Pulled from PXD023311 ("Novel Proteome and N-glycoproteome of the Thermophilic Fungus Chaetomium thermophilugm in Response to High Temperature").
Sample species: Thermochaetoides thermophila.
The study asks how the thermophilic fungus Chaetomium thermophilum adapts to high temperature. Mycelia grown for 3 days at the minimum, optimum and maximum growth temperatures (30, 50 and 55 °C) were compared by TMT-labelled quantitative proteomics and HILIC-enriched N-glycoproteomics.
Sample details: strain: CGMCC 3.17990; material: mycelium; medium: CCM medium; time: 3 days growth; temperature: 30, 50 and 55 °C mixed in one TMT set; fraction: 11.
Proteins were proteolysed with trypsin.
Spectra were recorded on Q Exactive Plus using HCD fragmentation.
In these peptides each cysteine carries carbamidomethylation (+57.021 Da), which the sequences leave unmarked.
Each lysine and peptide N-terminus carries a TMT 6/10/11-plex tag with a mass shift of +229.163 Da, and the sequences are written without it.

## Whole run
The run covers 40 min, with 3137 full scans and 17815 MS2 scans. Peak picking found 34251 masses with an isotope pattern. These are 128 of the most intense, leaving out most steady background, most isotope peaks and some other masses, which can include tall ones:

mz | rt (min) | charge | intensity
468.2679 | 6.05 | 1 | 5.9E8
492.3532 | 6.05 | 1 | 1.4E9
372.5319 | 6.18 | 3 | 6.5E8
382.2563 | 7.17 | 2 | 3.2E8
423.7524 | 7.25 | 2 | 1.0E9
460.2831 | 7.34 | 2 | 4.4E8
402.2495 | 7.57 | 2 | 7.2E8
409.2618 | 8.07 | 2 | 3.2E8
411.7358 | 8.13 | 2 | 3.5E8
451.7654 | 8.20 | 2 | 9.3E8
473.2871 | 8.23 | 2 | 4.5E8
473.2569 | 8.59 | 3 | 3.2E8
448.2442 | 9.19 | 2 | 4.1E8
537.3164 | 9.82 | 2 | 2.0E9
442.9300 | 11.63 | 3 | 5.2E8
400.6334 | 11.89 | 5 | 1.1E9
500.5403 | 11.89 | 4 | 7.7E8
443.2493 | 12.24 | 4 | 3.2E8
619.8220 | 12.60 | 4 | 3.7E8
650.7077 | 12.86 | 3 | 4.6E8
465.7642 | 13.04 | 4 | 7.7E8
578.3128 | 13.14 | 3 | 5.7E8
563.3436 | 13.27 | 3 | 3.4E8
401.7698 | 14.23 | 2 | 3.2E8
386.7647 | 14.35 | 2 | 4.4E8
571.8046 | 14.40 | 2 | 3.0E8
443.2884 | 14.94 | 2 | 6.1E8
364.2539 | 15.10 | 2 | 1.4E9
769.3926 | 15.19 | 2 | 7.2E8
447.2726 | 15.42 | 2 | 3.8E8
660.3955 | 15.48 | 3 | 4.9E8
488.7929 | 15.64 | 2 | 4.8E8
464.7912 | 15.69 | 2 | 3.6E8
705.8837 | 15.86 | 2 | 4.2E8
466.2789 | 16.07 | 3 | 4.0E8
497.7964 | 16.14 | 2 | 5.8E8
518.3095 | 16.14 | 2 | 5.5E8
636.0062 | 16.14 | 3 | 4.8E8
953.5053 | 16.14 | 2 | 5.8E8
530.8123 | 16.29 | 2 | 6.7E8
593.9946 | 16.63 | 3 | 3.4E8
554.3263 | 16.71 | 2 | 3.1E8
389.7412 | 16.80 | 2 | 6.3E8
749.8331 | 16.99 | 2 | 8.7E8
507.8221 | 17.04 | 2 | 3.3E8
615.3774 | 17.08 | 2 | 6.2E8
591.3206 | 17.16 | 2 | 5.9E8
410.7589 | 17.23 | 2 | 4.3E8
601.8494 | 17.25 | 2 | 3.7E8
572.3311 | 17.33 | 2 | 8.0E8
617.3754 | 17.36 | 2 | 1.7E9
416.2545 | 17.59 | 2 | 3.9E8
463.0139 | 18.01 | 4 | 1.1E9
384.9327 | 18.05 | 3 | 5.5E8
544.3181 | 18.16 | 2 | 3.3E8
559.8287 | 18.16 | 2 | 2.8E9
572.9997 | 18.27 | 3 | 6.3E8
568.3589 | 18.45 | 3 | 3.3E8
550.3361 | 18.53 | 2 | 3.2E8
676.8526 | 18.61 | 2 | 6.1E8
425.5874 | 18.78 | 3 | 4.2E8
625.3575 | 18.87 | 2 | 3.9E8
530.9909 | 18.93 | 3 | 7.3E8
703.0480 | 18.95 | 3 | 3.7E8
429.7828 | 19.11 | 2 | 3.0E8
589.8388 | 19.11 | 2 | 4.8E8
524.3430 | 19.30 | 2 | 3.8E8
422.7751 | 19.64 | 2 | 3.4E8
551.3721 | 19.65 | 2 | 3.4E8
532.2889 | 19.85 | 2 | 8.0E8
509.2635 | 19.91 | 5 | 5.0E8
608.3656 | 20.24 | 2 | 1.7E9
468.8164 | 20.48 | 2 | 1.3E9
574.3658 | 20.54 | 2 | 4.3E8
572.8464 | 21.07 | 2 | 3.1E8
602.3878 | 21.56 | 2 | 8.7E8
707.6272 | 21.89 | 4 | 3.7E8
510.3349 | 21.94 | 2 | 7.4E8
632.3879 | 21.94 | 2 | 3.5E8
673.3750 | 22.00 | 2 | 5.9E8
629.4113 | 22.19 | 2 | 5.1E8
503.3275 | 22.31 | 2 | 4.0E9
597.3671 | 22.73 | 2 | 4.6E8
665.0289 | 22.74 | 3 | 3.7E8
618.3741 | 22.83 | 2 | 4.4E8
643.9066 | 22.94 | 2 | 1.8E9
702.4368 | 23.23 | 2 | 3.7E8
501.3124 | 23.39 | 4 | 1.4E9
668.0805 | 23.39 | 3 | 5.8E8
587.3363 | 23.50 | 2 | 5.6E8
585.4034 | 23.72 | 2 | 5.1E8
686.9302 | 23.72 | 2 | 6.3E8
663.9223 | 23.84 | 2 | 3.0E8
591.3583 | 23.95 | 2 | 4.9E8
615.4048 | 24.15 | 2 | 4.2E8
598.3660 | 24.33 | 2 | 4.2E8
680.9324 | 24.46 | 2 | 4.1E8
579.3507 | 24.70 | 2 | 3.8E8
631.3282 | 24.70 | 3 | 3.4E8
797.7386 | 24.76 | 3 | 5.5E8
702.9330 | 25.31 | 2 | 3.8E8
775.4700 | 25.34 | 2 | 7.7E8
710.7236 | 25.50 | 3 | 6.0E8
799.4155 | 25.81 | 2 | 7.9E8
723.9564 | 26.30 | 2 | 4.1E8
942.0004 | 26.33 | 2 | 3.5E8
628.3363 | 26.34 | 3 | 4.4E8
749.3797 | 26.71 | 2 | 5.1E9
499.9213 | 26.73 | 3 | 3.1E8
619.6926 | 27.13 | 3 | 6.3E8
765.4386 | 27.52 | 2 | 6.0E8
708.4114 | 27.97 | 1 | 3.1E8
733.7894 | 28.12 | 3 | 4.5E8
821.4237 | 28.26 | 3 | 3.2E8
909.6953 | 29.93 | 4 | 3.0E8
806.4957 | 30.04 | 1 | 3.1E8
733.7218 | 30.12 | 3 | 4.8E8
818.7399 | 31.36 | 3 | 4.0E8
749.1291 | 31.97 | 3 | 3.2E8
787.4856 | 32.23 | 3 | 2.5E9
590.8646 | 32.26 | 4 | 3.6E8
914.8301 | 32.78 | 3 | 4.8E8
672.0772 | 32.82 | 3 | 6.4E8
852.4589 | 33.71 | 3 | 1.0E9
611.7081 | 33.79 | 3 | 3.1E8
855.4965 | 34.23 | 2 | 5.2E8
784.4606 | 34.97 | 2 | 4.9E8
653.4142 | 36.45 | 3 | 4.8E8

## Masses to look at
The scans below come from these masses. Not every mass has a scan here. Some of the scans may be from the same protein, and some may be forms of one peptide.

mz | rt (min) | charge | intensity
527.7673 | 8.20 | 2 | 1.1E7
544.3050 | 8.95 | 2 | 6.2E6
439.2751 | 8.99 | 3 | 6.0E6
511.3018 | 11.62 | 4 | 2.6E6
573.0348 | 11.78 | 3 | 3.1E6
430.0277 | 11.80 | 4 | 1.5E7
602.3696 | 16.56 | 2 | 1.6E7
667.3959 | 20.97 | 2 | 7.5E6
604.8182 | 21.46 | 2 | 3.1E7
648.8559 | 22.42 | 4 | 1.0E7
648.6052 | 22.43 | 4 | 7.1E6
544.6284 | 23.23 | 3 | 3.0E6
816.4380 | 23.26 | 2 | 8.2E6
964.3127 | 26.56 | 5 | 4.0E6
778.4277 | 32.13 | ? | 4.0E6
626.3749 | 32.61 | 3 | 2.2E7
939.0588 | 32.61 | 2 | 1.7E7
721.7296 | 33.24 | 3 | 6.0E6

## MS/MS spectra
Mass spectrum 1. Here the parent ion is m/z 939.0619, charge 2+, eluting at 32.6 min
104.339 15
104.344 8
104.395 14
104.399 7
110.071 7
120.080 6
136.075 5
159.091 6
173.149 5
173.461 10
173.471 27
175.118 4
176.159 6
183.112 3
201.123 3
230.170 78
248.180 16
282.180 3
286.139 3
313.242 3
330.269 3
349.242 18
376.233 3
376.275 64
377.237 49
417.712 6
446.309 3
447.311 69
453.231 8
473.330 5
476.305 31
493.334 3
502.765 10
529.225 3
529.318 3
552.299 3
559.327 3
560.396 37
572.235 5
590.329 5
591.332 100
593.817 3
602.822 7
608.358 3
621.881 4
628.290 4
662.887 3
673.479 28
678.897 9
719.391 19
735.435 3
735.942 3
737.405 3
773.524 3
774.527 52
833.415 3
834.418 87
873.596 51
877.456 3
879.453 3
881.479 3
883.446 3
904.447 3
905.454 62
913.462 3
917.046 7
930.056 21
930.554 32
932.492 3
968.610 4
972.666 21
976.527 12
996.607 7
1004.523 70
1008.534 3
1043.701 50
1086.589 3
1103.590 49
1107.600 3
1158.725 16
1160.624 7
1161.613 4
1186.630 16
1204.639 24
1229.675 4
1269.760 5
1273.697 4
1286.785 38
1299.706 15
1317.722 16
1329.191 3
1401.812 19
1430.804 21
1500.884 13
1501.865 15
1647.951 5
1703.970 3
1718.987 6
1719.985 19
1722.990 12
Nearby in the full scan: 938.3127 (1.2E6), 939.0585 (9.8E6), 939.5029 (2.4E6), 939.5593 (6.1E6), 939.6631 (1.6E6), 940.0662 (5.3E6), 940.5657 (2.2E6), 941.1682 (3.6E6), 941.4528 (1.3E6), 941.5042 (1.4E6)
Sequence: FVDQDAVVTLIAK
Est. probability: 99%
Interpreted peaks:
591.332	b3
834.418	b5
230.170	tag ion
1004.523	b7
447.311	y2
376.275	y1
905.454	b6
774.527	y5
873.596	y6
1043.701	y8
377.237	b1
1103.590	b8
1286.785	y10
560.396	y3
930.554	parent-NH3^2+
476.305	b2
673.479	y4
1204.639	b9
930.056	parent-H2O^2+
972.666	y7
1430.804	b11
1401.812	y11
719.391	b4
349.242	a1
1158.725	y9
1317.722	b10
1186.630	b9-H2O
1299.706	b10-H2O
1500.884	y12
976.527	a7
120.080	imm F
1269.760	y10-NH3
201.123	int(VT)
286.139	int(DAV)
877.456	a6
183.112	int(VT-H2O)

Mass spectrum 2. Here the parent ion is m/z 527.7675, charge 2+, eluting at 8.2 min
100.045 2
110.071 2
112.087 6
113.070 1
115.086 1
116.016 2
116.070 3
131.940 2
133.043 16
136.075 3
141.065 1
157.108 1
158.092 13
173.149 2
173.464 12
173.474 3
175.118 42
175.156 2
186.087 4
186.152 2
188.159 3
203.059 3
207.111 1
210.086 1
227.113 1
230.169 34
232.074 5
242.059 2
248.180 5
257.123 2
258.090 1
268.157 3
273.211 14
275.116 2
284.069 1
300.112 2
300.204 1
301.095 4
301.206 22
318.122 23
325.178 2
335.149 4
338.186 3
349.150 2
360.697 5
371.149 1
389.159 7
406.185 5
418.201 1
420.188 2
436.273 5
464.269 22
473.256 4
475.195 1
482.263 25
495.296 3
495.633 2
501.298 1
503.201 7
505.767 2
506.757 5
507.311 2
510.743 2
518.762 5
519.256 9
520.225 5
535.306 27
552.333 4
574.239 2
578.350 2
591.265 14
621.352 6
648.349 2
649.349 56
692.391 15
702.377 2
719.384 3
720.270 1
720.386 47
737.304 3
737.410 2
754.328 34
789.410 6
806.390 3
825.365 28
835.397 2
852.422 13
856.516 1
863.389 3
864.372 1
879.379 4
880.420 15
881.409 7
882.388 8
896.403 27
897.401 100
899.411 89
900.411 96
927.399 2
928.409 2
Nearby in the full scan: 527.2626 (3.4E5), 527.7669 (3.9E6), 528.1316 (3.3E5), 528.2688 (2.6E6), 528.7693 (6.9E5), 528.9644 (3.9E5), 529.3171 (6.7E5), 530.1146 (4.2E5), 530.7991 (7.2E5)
Sequence: AYANACR
Est. probability: 99%
Interpreted peaks:
649.349	b4
720.386	b5
175.118	y1
230.169	tag ion
754.328	y6
535.306	b3
318.122	y2-NH3
464.269	b2
301.206	b1
133.043	imm C(cam)
880.420	b6
692.391	a5
591.265	y5
273.211	a1
158.092	y1-NH3
852.422	a6
519.256	parent-NH3^2+
503.201	y4-NH3
389.159	y3-NH3
112.087	imm R-NH3
621.352	a4
406.185	y3
518.762	parent-H2O^2+
520.225	y4
436.273	a2
335.149	y2
737.304	y6-NH3
136.075	imm Y
863.389	b6-NH3
507.311	a3
702.377	b5-H2O
574.239	y5-NH3
349.150	int(YAN)
257.123	int(ANA)
420.188	int(YANA)
157.108	y1-H2O

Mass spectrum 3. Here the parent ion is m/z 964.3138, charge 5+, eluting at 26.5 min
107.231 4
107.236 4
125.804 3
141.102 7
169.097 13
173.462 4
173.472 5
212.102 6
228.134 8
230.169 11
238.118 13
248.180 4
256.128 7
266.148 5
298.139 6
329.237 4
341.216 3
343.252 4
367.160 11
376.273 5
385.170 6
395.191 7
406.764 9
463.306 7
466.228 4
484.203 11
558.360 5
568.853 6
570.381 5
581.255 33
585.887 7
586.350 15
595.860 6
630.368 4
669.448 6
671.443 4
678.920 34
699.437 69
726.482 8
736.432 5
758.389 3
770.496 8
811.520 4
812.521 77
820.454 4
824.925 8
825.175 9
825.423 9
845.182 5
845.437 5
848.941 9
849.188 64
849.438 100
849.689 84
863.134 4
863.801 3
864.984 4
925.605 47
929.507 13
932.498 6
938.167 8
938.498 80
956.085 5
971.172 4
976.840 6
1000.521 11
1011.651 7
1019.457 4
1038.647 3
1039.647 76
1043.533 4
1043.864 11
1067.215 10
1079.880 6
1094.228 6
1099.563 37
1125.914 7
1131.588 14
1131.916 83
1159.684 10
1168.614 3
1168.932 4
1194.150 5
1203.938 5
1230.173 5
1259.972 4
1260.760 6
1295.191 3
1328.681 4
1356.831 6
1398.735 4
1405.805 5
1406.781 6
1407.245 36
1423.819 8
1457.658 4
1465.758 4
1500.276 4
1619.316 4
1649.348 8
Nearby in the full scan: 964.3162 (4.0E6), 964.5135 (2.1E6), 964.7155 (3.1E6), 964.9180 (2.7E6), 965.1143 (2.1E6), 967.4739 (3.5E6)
Sequence: IGWIILNPASEPPAEADPEEAGKDEQEDGESKPKPR via the M+1 peak
Est. probability: 99%
Interpreted peaks:
1131.916	y25^3+
938.498	y19^3+
812.521	b5
1039.647	b7
699.437	b4
925.605	b6
1099.563	y24^3+
1407.245	y19^2+
678.920	y8^2+
581.255	int(PPAEAD)
586.350	b3
238.118	int(PAS-H2O)
169.097	int(PA)
929.507	y12^2+
1000.521	y21^3+
230.169	tag ion
1043.864	y22^3+ isotope
484.203	int(PAEAD)
1067.215	y23^3+
1423.819	b11
726.482	y4
228.134	int(LN)
585.887	y6^2+
256.128	int(PAS)
1011.651	a7
395.191	int(EPPA)
141.102	int(PA-CO)
1406.781	b11-NH3
976.840	y20^3+
1356.831	y8
298.139	int(PAE)
212.102	int(NP)
385.170	int(PASE)
736.432	y9^2+
1405.805	b11-H2O
558.360	a3
1194.150	y15^2+
1203.938	y27^3+
266.148	int(PPA)
1398.735	y19-NH3^2+
671.443	a4
1500.276	y21^2+
1043.533	y22^3+
1259.972	y29^3+
864.984	y11^2+
343.252	b1
863.134	y17^3+
466.228	int(PPAEA)
341.216	int(ILN)

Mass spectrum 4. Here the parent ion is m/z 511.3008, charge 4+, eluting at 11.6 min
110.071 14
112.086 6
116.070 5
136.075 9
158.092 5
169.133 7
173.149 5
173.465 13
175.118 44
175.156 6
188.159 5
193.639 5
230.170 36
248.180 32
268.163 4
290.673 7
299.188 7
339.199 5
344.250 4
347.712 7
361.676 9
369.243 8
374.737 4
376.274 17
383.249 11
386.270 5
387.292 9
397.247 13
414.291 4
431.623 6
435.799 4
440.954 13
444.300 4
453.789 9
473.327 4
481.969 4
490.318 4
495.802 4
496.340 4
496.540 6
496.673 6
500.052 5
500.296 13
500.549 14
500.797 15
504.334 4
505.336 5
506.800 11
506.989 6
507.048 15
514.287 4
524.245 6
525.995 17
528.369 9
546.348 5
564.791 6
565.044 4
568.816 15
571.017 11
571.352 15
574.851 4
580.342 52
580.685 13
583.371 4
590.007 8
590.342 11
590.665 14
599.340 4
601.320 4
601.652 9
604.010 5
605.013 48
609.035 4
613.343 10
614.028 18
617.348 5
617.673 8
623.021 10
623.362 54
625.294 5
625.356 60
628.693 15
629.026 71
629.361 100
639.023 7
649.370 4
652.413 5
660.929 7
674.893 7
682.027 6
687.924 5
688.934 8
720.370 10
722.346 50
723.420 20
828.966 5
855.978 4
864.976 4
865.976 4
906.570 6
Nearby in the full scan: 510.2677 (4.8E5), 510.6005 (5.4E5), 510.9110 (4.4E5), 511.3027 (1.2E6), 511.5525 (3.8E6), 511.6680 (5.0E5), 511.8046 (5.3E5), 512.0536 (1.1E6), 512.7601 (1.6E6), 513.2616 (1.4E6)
Sequence: no reliable match

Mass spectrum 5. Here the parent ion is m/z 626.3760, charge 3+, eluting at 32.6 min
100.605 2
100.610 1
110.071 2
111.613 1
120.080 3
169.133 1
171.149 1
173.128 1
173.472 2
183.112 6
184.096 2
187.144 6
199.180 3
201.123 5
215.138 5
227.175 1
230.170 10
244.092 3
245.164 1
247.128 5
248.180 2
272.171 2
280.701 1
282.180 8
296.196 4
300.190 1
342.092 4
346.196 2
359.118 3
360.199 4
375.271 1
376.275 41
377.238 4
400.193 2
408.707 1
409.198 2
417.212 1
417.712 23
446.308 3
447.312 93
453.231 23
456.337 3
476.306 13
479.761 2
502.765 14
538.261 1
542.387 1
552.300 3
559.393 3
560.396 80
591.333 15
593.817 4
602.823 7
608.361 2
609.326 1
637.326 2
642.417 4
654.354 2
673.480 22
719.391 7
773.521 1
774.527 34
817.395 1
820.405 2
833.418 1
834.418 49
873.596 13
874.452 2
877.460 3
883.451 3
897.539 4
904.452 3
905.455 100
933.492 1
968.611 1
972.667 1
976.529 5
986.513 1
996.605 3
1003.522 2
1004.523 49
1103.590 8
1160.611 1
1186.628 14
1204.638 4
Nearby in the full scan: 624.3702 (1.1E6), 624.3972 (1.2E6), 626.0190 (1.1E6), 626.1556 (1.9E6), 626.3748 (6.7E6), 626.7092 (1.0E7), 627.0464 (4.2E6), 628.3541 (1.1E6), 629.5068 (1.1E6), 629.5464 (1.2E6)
The same neutral mass as scan 1, at another charge and at about the same time. The peaks in common include that scan's b9, y1, y2, y3, y4, y5, y6 and y7.
Sequence: FVDQDAVVTLIAK
Est. probability: 99%
Interpreted peaks:
905.455	b6
447.312	y2
560.396	y3
1004.523	b7
834.418	b5
376.275	y1
774.527	y5
673.480	y4
591.333	b3
1186.628	b9-H2O
476.306	b2
873.596	y6
230.170	tag ion
1103.590	b8
282.180	int(VVT-H2O)
719.391	b4
183.112	int(VT-H2O)
187.144	int(TL-CO)
201.123	int(VT)
976.529	a7
215.138	int(TL)
377.238	b1
1204.638	b9
244.092	int(DQ)
359.118	int(DQD)
877.460	a6
199.180	int(LI-CO)
120.080	imm F
173.128	int(VT-CO)
300.190	int(VVT)
227.175	int(LI)
972.667	y7
986.513	b7-H2O
817.395	b5-NH3
280.701	y3^2+
542.387	y3-H2O

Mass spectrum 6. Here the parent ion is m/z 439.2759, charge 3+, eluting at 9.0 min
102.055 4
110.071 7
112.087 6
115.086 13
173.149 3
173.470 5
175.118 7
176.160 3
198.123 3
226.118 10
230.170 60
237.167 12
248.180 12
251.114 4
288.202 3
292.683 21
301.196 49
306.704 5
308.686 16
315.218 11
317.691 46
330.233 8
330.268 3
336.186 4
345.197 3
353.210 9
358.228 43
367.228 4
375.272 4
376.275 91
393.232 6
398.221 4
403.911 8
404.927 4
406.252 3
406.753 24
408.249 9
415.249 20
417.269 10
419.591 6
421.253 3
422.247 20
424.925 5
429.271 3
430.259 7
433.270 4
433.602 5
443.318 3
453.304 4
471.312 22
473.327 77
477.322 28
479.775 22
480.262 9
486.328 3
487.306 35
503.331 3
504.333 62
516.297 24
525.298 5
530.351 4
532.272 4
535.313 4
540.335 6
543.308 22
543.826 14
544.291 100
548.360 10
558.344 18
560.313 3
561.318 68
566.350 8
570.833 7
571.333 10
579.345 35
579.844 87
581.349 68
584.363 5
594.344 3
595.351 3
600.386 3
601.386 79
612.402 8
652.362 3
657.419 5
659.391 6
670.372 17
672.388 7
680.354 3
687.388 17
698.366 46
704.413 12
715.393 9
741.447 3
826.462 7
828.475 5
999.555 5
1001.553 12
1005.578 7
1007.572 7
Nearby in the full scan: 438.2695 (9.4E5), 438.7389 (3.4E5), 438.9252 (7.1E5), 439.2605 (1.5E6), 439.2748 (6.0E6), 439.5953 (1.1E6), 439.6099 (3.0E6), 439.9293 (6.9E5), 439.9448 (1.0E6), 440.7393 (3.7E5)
Sequence: QLSERPK
Est. probability: 99%
Interpreted peaks:
376.275	y1
473.327	y2
230.170	tag ion
358.228	b1
471.312	b2
422.247	b5^2+
558.344	b3
687.388	b4
237.167	y2^2+
315.218	y3^2+
330.233	a1
612.402	y3-NH3
826.462	b5-NH3
112.087	imm R-NH3
659.391	a4
540.335	b3-H2O
306.704	y3-NH3^2+
828.475	y5-NH3
433.602	parent-NH3^3+
433.270	parent-H2O^3+
102.055	imm E
530.351	a3
453.304	b2-H2O
741.447	y4-NH3
443.318	a2

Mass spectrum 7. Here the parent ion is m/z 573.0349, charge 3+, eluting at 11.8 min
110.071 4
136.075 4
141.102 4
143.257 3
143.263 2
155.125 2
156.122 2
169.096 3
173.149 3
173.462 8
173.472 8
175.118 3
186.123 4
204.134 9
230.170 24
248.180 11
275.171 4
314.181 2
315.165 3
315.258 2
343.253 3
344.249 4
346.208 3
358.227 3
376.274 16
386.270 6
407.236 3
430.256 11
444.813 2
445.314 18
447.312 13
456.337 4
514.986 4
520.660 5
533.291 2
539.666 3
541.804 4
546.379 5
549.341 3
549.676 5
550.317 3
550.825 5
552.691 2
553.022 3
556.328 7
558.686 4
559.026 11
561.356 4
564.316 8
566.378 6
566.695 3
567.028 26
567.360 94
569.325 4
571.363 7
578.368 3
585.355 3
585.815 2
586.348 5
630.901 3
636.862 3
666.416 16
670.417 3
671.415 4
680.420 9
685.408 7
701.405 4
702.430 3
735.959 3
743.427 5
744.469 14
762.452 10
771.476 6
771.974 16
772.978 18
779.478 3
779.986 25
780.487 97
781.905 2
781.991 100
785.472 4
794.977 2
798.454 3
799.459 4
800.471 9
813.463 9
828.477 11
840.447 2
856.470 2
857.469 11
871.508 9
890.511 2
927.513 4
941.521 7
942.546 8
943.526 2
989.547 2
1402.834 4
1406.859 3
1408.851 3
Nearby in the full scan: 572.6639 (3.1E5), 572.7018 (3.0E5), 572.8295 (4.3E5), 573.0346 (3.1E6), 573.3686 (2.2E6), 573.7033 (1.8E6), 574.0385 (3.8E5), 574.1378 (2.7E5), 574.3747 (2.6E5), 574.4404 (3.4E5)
Sequence: RAELEGVKK
Est. probability: 60%
Also possible: RAEIEGVKK (35%)
Interpreted peaks (best match):
567.360	parent-NH3^3+
567.028	parent-H2O^3+
230.170	tag ion
445.314	y4^2+
666.416	y8^2+
376.274	y1
828.477	b5
566.378	y6^2+
386.270	b1
586.348	b3
671.415	b8^2+
569.325	b3-NH3
630.901	y7^2+

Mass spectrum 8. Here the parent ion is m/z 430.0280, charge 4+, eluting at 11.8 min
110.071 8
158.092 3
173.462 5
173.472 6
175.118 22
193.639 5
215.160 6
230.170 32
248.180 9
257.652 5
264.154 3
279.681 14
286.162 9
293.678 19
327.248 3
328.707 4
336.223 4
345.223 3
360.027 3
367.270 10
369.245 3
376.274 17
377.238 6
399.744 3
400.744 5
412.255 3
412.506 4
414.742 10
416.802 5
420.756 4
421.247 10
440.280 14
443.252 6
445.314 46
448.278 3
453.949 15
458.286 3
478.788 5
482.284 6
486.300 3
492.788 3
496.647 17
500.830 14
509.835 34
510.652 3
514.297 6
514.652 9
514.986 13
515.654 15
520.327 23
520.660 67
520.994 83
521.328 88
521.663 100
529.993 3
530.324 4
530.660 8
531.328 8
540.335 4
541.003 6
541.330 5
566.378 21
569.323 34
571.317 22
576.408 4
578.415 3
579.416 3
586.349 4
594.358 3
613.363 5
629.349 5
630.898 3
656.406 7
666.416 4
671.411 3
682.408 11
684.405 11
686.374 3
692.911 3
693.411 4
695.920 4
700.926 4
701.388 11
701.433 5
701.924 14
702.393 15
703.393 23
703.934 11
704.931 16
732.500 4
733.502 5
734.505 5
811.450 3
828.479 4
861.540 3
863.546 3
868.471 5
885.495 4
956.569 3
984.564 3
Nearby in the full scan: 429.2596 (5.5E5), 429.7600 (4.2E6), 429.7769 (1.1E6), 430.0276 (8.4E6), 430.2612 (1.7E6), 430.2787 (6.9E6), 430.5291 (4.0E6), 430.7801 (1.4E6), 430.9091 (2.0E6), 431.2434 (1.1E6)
Sequence: RAELEGVKK
Est. probability: 60%
Also possible: RAEIEGVKK (35%)
Interpreted peaks (best match):
445.314	y4^2+
569.323	b3-NH3
509.835	y5^2+
230.170	tag ion
566.378	y6^2+
293.678	b3^2+
376.274	y1
500.830	y5-H2O^2+
440.280	b2-NH3
682.408	b4-NH3
367.270	y2^2+
414.742	b5^2+
443.252	b6^2+
868.471	b6-NH3
416.802	y3^2+
193.639	b1^2+
666.416	y8^2+
885.495	b6
828.479	b5
586.349	b3
956.569	a7
984.564	b7
630.898	y7^2+
671.411	b8^2+
492.788	b7^2+
811.450	b5-NH3

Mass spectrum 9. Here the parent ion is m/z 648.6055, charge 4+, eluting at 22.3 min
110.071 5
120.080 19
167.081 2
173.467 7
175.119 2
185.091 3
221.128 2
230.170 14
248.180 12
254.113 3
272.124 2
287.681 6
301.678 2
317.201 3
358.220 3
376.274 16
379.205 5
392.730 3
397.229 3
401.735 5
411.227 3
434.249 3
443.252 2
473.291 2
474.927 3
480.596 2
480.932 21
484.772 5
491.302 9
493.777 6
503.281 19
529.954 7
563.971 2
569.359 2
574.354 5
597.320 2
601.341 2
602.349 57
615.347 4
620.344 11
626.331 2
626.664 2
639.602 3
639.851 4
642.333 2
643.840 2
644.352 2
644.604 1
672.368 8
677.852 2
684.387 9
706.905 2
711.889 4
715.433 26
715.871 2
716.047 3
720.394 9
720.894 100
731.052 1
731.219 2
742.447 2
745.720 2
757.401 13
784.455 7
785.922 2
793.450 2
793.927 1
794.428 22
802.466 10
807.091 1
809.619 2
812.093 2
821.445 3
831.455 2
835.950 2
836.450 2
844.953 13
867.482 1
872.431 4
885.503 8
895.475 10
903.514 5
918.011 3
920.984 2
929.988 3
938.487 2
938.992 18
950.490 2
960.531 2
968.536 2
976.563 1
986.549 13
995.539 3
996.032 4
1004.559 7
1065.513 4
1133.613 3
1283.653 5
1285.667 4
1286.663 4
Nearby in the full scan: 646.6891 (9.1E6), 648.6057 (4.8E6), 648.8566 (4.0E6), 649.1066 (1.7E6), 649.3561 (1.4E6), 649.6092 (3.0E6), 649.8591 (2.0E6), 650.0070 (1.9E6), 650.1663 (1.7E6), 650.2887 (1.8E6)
Sequence: SWVISTTFPNKDHEDK
Est. probability: 99%
Interpreted peaks:
720.894	y8^2+
602.349	b3
715.433	b4
794.428	y9^2+
480.932	y8^3+
120.080	imm F
503.281	b2
938.992	y12^2+
376.274	y1
230.170	tag ion
844.953	y10^2+
757.401	y4
620.344	y3
802.466	b5
895.475	y11^2+
684.387	int(PNKD)
491.302	y2
672.368	y7^2+
885.503	b6-H2O
784.455	b5-H2O
1004.559	b7
529.954	y9^3+
574.354	a3
379.205	y4^2+
903.514	b6
110.071	imm H
615.347	y6^2+
711.889	y8-H2O^2+
872.431	y5
918.011	b12^2+
317.201	b1
929.988	y12-H2O^2+
1133.613	b8-H2O
821.445	int(PNKDH)
995.539	y13^2+
626.664	y12^3+ isotope
473.291	y2-H2O
626.331	y12^3+
836.450	y10-H2O^2+ isotope
569.359	int(PNK)
950.490	int(PNKDHE)
644.352	parent-NH3^4+
835.950	y10-H2O^2+
785.922	y9-NH3^2+
597.320	y11^3+
976.563	a7
644.604	parent-NH3^4+ isotope

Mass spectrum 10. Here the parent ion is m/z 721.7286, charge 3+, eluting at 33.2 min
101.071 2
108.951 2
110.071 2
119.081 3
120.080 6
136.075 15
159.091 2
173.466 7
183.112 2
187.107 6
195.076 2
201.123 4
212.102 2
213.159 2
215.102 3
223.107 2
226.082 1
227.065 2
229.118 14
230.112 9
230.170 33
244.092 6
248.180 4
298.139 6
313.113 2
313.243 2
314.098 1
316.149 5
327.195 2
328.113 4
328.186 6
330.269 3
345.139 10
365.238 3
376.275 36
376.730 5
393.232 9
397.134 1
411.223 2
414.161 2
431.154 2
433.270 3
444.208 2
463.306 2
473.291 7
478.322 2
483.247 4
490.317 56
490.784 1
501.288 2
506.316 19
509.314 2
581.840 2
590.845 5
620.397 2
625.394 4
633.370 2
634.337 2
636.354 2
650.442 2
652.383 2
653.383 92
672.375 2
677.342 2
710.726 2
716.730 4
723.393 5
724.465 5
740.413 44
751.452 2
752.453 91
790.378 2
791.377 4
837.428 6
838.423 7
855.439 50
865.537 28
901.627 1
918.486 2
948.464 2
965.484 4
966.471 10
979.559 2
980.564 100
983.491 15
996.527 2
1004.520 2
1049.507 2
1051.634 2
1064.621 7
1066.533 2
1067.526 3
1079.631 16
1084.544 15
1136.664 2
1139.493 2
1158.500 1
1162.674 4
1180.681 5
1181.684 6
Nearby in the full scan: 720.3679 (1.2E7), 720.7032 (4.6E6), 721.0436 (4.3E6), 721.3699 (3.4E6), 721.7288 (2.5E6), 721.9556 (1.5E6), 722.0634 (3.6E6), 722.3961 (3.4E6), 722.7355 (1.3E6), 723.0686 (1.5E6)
Sequence: YLFVIDVTQDSYNK
Est. probability: 99%
Interpreted peaks:
980.564	b6
653.383	b3
752.453	b4
490.317	y2
855.439	y5
740.413	y4
376.275	y1
230.170	tag ion
865.537	b5
506.316	b2
1079.631	b7
983.491	y6
1084.544	y7
136.075	imm Y
229.118	int(ID)
966.471	y6-NH3
345.139	int(TQD)
393.232	b1
230.112	int(TQ)
473.291	y2-NH3
187.107	int(DV-CO)
120.080	imm F
328.186	int(VID)
244.092	int(QD)
837.428	y5-H2O
1181.684	b8 isotope
298.139	int(DVT-H2O)
723.393	y4-NH3
316.149	int(DVT)
1180.681	b8
201.123	int(VT)
1162.674	b8-H2O
483.247	y6-H2O^2+
625.394	a3
965.484	y6-H2O
1067.526	y7-NH3
215.102	int(DV)
365.238	a1
183.112	int(VT-H2O)
212.102	int(TQ-H2O)
636.354	y3-NH3
1051.634	a7
101.071	imm Q
327.195	y3^2+
1066.533	y7-H2O
478.322	a2
213.159	int(VI)
444.208	int(DVTQ)

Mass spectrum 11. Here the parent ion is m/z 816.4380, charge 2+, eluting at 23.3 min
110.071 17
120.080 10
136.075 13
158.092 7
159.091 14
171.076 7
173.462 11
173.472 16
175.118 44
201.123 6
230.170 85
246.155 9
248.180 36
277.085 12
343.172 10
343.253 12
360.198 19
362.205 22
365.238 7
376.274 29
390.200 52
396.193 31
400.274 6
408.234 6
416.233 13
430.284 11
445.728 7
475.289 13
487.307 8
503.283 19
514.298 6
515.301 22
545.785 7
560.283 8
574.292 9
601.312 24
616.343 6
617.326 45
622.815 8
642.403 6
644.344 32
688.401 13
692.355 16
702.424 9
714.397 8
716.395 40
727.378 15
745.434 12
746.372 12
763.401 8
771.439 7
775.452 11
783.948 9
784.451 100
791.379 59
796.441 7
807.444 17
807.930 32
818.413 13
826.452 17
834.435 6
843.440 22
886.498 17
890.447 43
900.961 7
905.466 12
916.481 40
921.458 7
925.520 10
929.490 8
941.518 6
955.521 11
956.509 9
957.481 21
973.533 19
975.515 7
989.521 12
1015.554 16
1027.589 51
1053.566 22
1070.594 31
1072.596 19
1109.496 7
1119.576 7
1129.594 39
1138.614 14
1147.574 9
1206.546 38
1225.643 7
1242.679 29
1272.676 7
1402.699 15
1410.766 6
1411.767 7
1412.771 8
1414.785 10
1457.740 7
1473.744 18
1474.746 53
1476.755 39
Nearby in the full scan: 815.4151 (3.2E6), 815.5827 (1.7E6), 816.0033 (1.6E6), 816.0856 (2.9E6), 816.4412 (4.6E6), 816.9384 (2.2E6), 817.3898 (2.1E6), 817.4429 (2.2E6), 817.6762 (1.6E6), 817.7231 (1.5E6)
Sequence: CINVVASVAENAR
Est. probability: 99%
Interpreted peaks:
230.170	tag ion
390.200	b1
617.326	b3
175.118	y1
716.395	b4
916.481	y9
1129.594	y11
807.930	parent-NH3^2+
1242.679	y12
362.205	a1
973.533	b7
360.198	y3
503.283	b2
1072.596	b8
886.498	b6
1015.554	y10
475.289	a2
688.401	a4
746.372	y7
955.521	b7-H2O
343.172	y3-NH3
246.155	y2
956.509	b7-NH3
560.283	y5
1272.676	b10
1225.643	y12-NH3
158.092	y1-NH3

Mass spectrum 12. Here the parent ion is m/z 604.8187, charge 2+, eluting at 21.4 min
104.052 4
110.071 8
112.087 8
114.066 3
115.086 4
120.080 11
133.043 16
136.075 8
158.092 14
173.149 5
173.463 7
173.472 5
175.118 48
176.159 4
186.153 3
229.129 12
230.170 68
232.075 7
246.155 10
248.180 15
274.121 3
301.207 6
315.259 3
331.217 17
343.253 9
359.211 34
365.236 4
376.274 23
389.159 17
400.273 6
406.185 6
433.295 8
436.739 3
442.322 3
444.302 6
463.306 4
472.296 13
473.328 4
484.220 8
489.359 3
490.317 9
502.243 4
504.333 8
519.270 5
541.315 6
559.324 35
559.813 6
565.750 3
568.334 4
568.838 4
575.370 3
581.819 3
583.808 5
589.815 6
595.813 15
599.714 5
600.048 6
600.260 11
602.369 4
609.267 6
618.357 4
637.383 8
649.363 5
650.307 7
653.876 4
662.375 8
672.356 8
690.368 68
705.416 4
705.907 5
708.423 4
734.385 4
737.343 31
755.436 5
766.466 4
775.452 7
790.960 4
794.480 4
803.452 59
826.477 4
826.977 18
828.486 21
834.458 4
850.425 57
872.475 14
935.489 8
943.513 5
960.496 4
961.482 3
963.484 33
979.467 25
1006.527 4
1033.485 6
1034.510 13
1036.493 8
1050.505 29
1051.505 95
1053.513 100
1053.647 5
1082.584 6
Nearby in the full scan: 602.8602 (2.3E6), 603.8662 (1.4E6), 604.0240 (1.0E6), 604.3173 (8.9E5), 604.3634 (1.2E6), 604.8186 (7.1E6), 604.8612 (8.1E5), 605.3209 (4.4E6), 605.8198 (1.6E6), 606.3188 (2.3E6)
Sequence: ELSMLCAR
Est. probability: 99%
Interpreted peaks:
690.368	b4
230.170	tag ion
803.452	b5
850.425	y7
175.118	y1
559.324	b3
359.211	b1
963.484	b6
737.343	y6
389.159	y3-NH3
331.217	a1
133.043	imm C(cam)
595.813	parent-H2O^2+
158.092	y1-NH3
472.296	b2
1034.510	b7
229.129	y2-NH3
246.155	y2
935.489	a6
662.375	a4
112.087	imm R-NH3
672.356	b4-H2O
650.307	y5
775.452	a5
232.075	int(CA)
541.315	b3-H2O
406.185	y3
444.302	a2
519.270	y4
502.243	y4-NH3
1006.527	a7
104.052	imm M
274.121	int(LC)

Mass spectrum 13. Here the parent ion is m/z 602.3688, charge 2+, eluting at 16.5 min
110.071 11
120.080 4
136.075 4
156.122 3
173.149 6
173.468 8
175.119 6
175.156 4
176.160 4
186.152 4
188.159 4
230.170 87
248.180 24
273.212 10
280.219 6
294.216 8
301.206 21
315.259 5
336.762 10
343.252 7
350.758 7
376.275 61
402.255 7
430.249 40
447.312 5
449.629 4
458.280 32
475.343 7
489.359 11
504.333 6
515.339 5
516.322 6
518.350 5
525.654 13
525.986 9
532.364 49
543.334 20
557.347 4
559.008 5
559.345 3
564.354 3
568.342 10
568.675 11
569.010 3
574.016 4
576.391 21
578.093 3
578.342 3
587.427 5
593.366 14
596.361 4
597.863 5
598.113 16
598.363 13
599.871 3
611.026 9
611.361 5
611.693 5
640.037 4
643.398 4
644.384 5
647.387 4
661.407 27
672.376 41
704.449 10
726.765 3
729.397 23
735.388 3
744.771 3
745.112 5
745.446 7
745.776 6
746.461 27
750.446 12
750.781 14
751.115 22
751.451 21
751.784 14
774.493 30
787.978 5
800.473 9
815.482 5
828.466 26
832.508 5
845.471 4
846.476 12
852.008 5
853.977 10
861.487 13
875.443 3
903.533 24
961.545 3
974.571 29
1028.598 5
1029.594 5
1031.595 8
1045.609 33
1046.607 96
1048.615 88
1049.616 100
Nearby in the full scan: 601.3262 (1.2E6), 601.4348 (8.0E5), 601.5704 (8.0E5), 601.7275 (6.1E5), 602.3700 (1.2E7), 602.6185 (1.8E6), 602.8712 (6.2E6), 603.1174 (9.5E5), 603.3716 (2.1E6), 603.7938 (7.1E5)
Sequence: AELEGVK
Est. probability: 60%
Also possible: AEIEGVK (35%)
Interpreted peaks (best match):
230.170	tag ion
376.275	y1
532.364	y3
672.376	b4
430.249	b2
774.493	y5
661.407	y4
828.466	b6
903.533	y6
729.397	b5
301.206	b1
543.334	b3
593.366	parent-H2O^2+
273.212	a1
800.473	a6
402.255	a2
475.343	y2
515.339	a3
644.384	y4-NH3
643.398	y4-H2O

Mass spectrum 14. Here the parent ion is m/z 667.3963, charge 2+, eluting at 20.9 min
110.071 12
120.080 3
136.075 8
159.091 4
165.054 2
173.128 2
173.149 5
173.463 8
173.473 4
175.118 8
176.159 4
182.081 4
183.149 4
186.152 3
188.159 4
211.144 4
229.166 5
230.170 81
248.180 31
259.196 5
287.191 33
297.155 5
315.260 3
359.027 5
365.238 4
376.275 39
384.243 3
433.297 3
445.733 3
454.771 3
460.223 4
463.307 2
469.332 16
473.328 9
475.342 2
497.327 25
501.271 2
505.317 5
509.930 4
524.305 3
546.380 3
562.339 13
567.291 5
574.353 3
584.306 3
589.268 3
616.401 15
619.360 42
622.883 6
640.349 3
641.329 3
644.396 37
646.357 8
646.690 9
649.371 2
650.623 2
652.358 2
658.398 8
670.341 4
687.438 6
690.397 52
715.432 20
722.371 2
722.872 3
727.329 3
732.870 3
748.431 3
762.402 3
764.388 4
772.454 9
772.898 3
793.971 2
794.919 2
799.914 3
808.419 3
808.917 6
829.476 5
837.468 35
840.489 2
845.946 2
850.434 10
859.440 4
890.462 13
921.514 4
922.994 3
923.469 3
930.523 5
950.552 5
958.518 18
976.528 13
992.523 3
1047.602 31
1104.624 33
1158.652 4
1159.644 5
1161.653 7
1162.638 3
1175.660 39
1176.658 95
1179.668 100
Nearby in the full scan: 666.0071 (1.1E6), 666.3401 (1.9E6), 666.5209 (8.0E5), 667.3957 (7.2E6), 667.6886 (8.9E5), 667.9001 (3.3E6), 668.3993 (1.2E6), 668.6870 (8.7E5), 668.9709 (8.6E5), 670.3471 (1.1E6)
Sequence: GPLFAGGEK
Est. probability: 99%
Interpreted peaks:
230.170	tag ion
690.397	y5
619.360	y4
376.275	y1
644.396	b4
837.468	y6
287.191	b1
1047.602	y8
497.327	b3
715.432	b5
958.518	b8
469.332	a3
616.401	a4
562.339	y3
772.454	b6
658.398	parent-H2O^2+
687.438	a5
829.476	b7
930.523	a8
950.552	y7
505.317	y2
259.196	a1
120.080	imm F
384.243	b2
524.305	y8^2+

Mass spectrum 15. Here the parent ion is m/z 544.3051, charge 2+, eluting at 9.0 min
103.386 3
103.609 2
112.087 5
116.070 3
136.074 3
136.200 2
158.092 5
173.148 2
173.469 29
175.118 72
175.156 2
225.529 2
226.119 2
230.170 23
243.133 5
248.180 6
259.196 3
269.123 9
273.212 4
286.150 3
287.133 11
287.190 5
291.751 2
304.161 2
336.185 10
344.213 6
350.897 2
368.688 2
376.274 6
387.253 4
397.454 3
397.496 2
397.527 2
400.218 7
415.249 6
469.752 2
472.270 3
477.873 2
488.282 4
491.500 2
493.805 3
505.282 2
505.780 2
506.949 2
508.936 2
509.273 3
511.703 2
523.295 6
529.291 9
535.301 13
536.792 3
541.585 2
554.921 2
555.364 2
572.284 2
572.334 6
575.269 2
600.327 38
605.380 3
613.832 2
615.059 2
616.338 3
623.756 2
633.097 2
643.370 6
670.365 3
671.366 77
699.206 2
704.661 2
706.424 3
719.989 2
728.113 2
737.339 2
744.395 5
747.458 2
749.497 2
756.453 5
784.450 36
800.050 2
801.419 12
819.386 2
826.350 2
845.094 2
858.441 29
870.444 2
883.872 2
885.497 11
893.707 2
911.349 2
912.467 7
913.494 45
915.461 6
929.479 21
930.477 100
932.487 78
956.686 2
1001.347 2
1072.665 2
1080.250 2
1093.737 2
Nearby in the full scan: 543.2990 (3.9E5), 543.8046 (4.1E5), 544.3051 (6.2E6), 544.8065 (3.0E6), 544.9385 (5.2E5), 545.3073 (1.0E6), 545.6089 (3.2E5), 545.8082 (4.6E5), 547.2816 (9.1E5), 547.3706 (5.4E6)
Sequence: GGAGGAALER
Est. probability: 99%
Interpreted peaks:
671.366	b7
175.118	y1
913.494	b9
600.327	b6
784.450	b8
230.170	tag ion
535.301	parent-H2O^2+
801.419	y9
287.133	y2-NH3
885.497	a9
529.291	b5
400.218	y3-NH3
415.249	b3
572.334	a6
643.370	a7
344.213	b2
287.190	b1
756.453	a8
744.395	y8
112.087	imm R-NH3
243.133	int(LE)
158.092	y1-NH3
488.282	y4
387.253	a3
286.150	y2-H2O
616.338	y6
472.270	b4
259.196	a1
304.161	y2

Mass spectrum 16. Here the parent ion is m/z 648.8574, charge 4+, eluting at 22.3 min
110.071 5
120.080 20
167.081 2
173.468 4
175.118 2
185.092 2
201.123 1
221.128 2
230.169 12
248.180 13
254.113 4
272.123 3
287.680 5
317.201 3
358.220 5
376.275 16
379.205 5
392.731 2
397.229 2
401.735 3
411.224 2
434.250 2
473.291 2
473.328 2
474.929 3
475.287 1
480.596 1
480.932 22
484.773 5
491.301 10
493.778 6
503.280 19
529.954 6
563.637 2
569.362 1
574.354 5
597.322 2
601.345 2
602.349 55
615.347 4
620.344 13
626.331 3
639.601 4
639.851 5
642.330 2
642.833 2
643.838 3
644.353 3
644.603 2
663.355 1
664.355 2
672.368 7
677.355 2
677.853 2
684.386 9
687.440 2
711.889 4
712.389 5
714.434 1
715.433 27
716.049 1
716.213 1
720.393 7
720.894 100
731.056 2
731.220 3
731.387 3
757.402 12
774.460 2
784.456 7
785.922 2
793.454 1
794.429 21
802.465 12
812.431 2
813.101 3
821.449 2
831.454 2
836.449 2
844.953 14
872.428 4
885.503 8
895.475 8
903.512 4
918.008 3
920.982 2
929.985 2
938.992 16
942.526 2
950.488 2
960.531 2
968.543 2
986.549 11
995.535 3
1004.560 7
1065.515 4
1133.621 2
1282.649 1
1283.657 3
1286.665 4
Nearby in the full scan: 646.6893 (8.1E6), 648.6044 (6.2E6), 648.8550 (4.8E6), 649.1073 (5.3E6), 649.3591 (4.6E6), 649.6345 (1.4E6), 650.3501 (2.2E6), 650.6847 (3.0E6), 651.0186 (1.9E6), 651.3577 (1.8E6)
Sequence: SWVISTTFPNKDHEDK via the M+1 peak
Est. probability: 99%
Interpreted peaks:
720.894	y8^2+
602.349	b3
715.433	b4
480.932	y8^3+
794.429	y9^2+
120.080	imm F
503.280	b2
376.275	y1
938.992	y12^2+
844.953	y10^2+
620.344	y3
230.169	tag ion
757.402	y4
802.465	b5
491.301	y2
684.386	int(PNKD)
885.503	b6-H2O
895.475	y11^2+
1004.560	b7
784.456	b5-H2O
672.368	y7^2+
529.954	y9^3+
574.354	a3
379.205	y4^2+
712.389	y8-H2O^2+ isotope
110.071	imm H
903.512	b6
615.347	y6^2+
711.889	y8-H2O^2+
872.428	y5
918.008	b12^2+
317.201	b1
644.353	parent-NH3^4+
995.535	y13^2+
626.331	y12^3+
929.985	y12-H2O^2+
473.291	y2-H2O
644.603	parent-NH3^4+ isotope
821.449	int(PNKDH)
563.637	y10^3+
1133.621	b8-H2O
785.922	y9-NH3^2+
597.322	y11^3+
950.488	int(PNKDHE)
687.440	a4
569.362	int(PNK)
475.287	a2
201.123	int(IS)

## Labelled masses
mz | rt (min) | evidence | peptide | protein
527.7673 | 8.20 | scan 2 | AYANACR | Large ribosomal subunit protein mL44 (G0S570)
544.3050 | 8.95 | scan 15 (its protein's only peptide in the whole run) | GGAGGAALER | Mitochondrial intermediate peptidase (G0SDV2) (rests on one peptide)
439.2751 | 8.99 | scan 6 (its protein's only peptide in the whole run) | QLSERPK | Mitochondrial fission process protein 1 (G0S7L9) (rests on one peptide)
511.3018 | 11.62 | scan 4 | no label | -
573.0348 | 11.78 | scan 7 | RAELEGVKK (I or L uncertain) | Large ribosomal subunit protein mL44 (G0S570)
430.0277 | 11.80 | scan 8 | RAELEGVKK (I or L uncertain) | Large ribosomal subunit protein mL44 (G0S570)
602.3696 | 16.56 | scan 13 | AELEGVK (I or L uncertain) | Large ribosomal subunit protein mL44 (G0S570)
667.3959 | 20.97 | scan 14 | GPLFAGGEK | UBX domain-containing protein (G0SH90)
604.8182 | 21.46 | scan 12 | ELSMLCAR | Large ribosomal subunit protein mL44 (G0S570)
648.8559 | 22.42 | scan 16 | SWVISTTFPNKDHEDK via the M+1 peak | UBX domain-containing protein (G0SH90)
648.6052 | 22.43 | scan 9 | SWVISTTFPNKDHEDK | UBX domain-containing protein (G0SH90)
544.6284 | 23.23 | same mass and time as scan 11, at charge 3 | CINVVASVAENAR | Putative ER to golgi transport protein (G0S2F3)
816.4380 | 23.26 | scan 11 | CINVVASVAENAR | Putative ER to golgi transport protein (G0S2F3)
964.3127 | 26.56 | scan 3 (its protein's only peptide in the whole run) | IGWIILNPASEPPAEADPEEAGKDEQEDGESKPKPR via the M+1 peak | C2H2-type domain-containing protein (G0SBQ9) (rests on one peptide)
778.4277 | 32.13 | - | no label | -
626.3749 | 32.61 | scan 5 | FVDQDAVVTLIAK | Putative ER to golgi transport protein (G0S2F3)
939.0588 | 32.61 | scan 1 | FVDQDAVVTLIAK | Putative ER to golgi transport protein (G0S2F3)
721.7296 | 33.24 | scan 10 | YLFVIDVTQDSYNK | Putative ER to golgi transport protein (G0S2F3)

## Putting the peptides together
- Scans 1, 5, 10 and 11: 3 peptides of Putative ER to golgi transport protein (CTHT_0017030, G0S2F3, Chaetomium thermophilum). These scans cover residues 349-362, 680-692 and 697-709 of its 992 residues.
- Scans 2, 7, 8, 12 and 13: 4 peptides of Large ribosomal subunit protein mL44 (CTHT_0032460, G0S570, Chaetomium thermophilum). These scans cover residues 235-243, 297-303 and 345-352 of its 445 residues.
- Scans 9, 14 and 16: 2 peptides of UBX domain-containing protein (CTHT_0069140, G0SH90, Chaetomium thermophilum). These scans cover residues 89-97 and 331-346 of its 367 residues.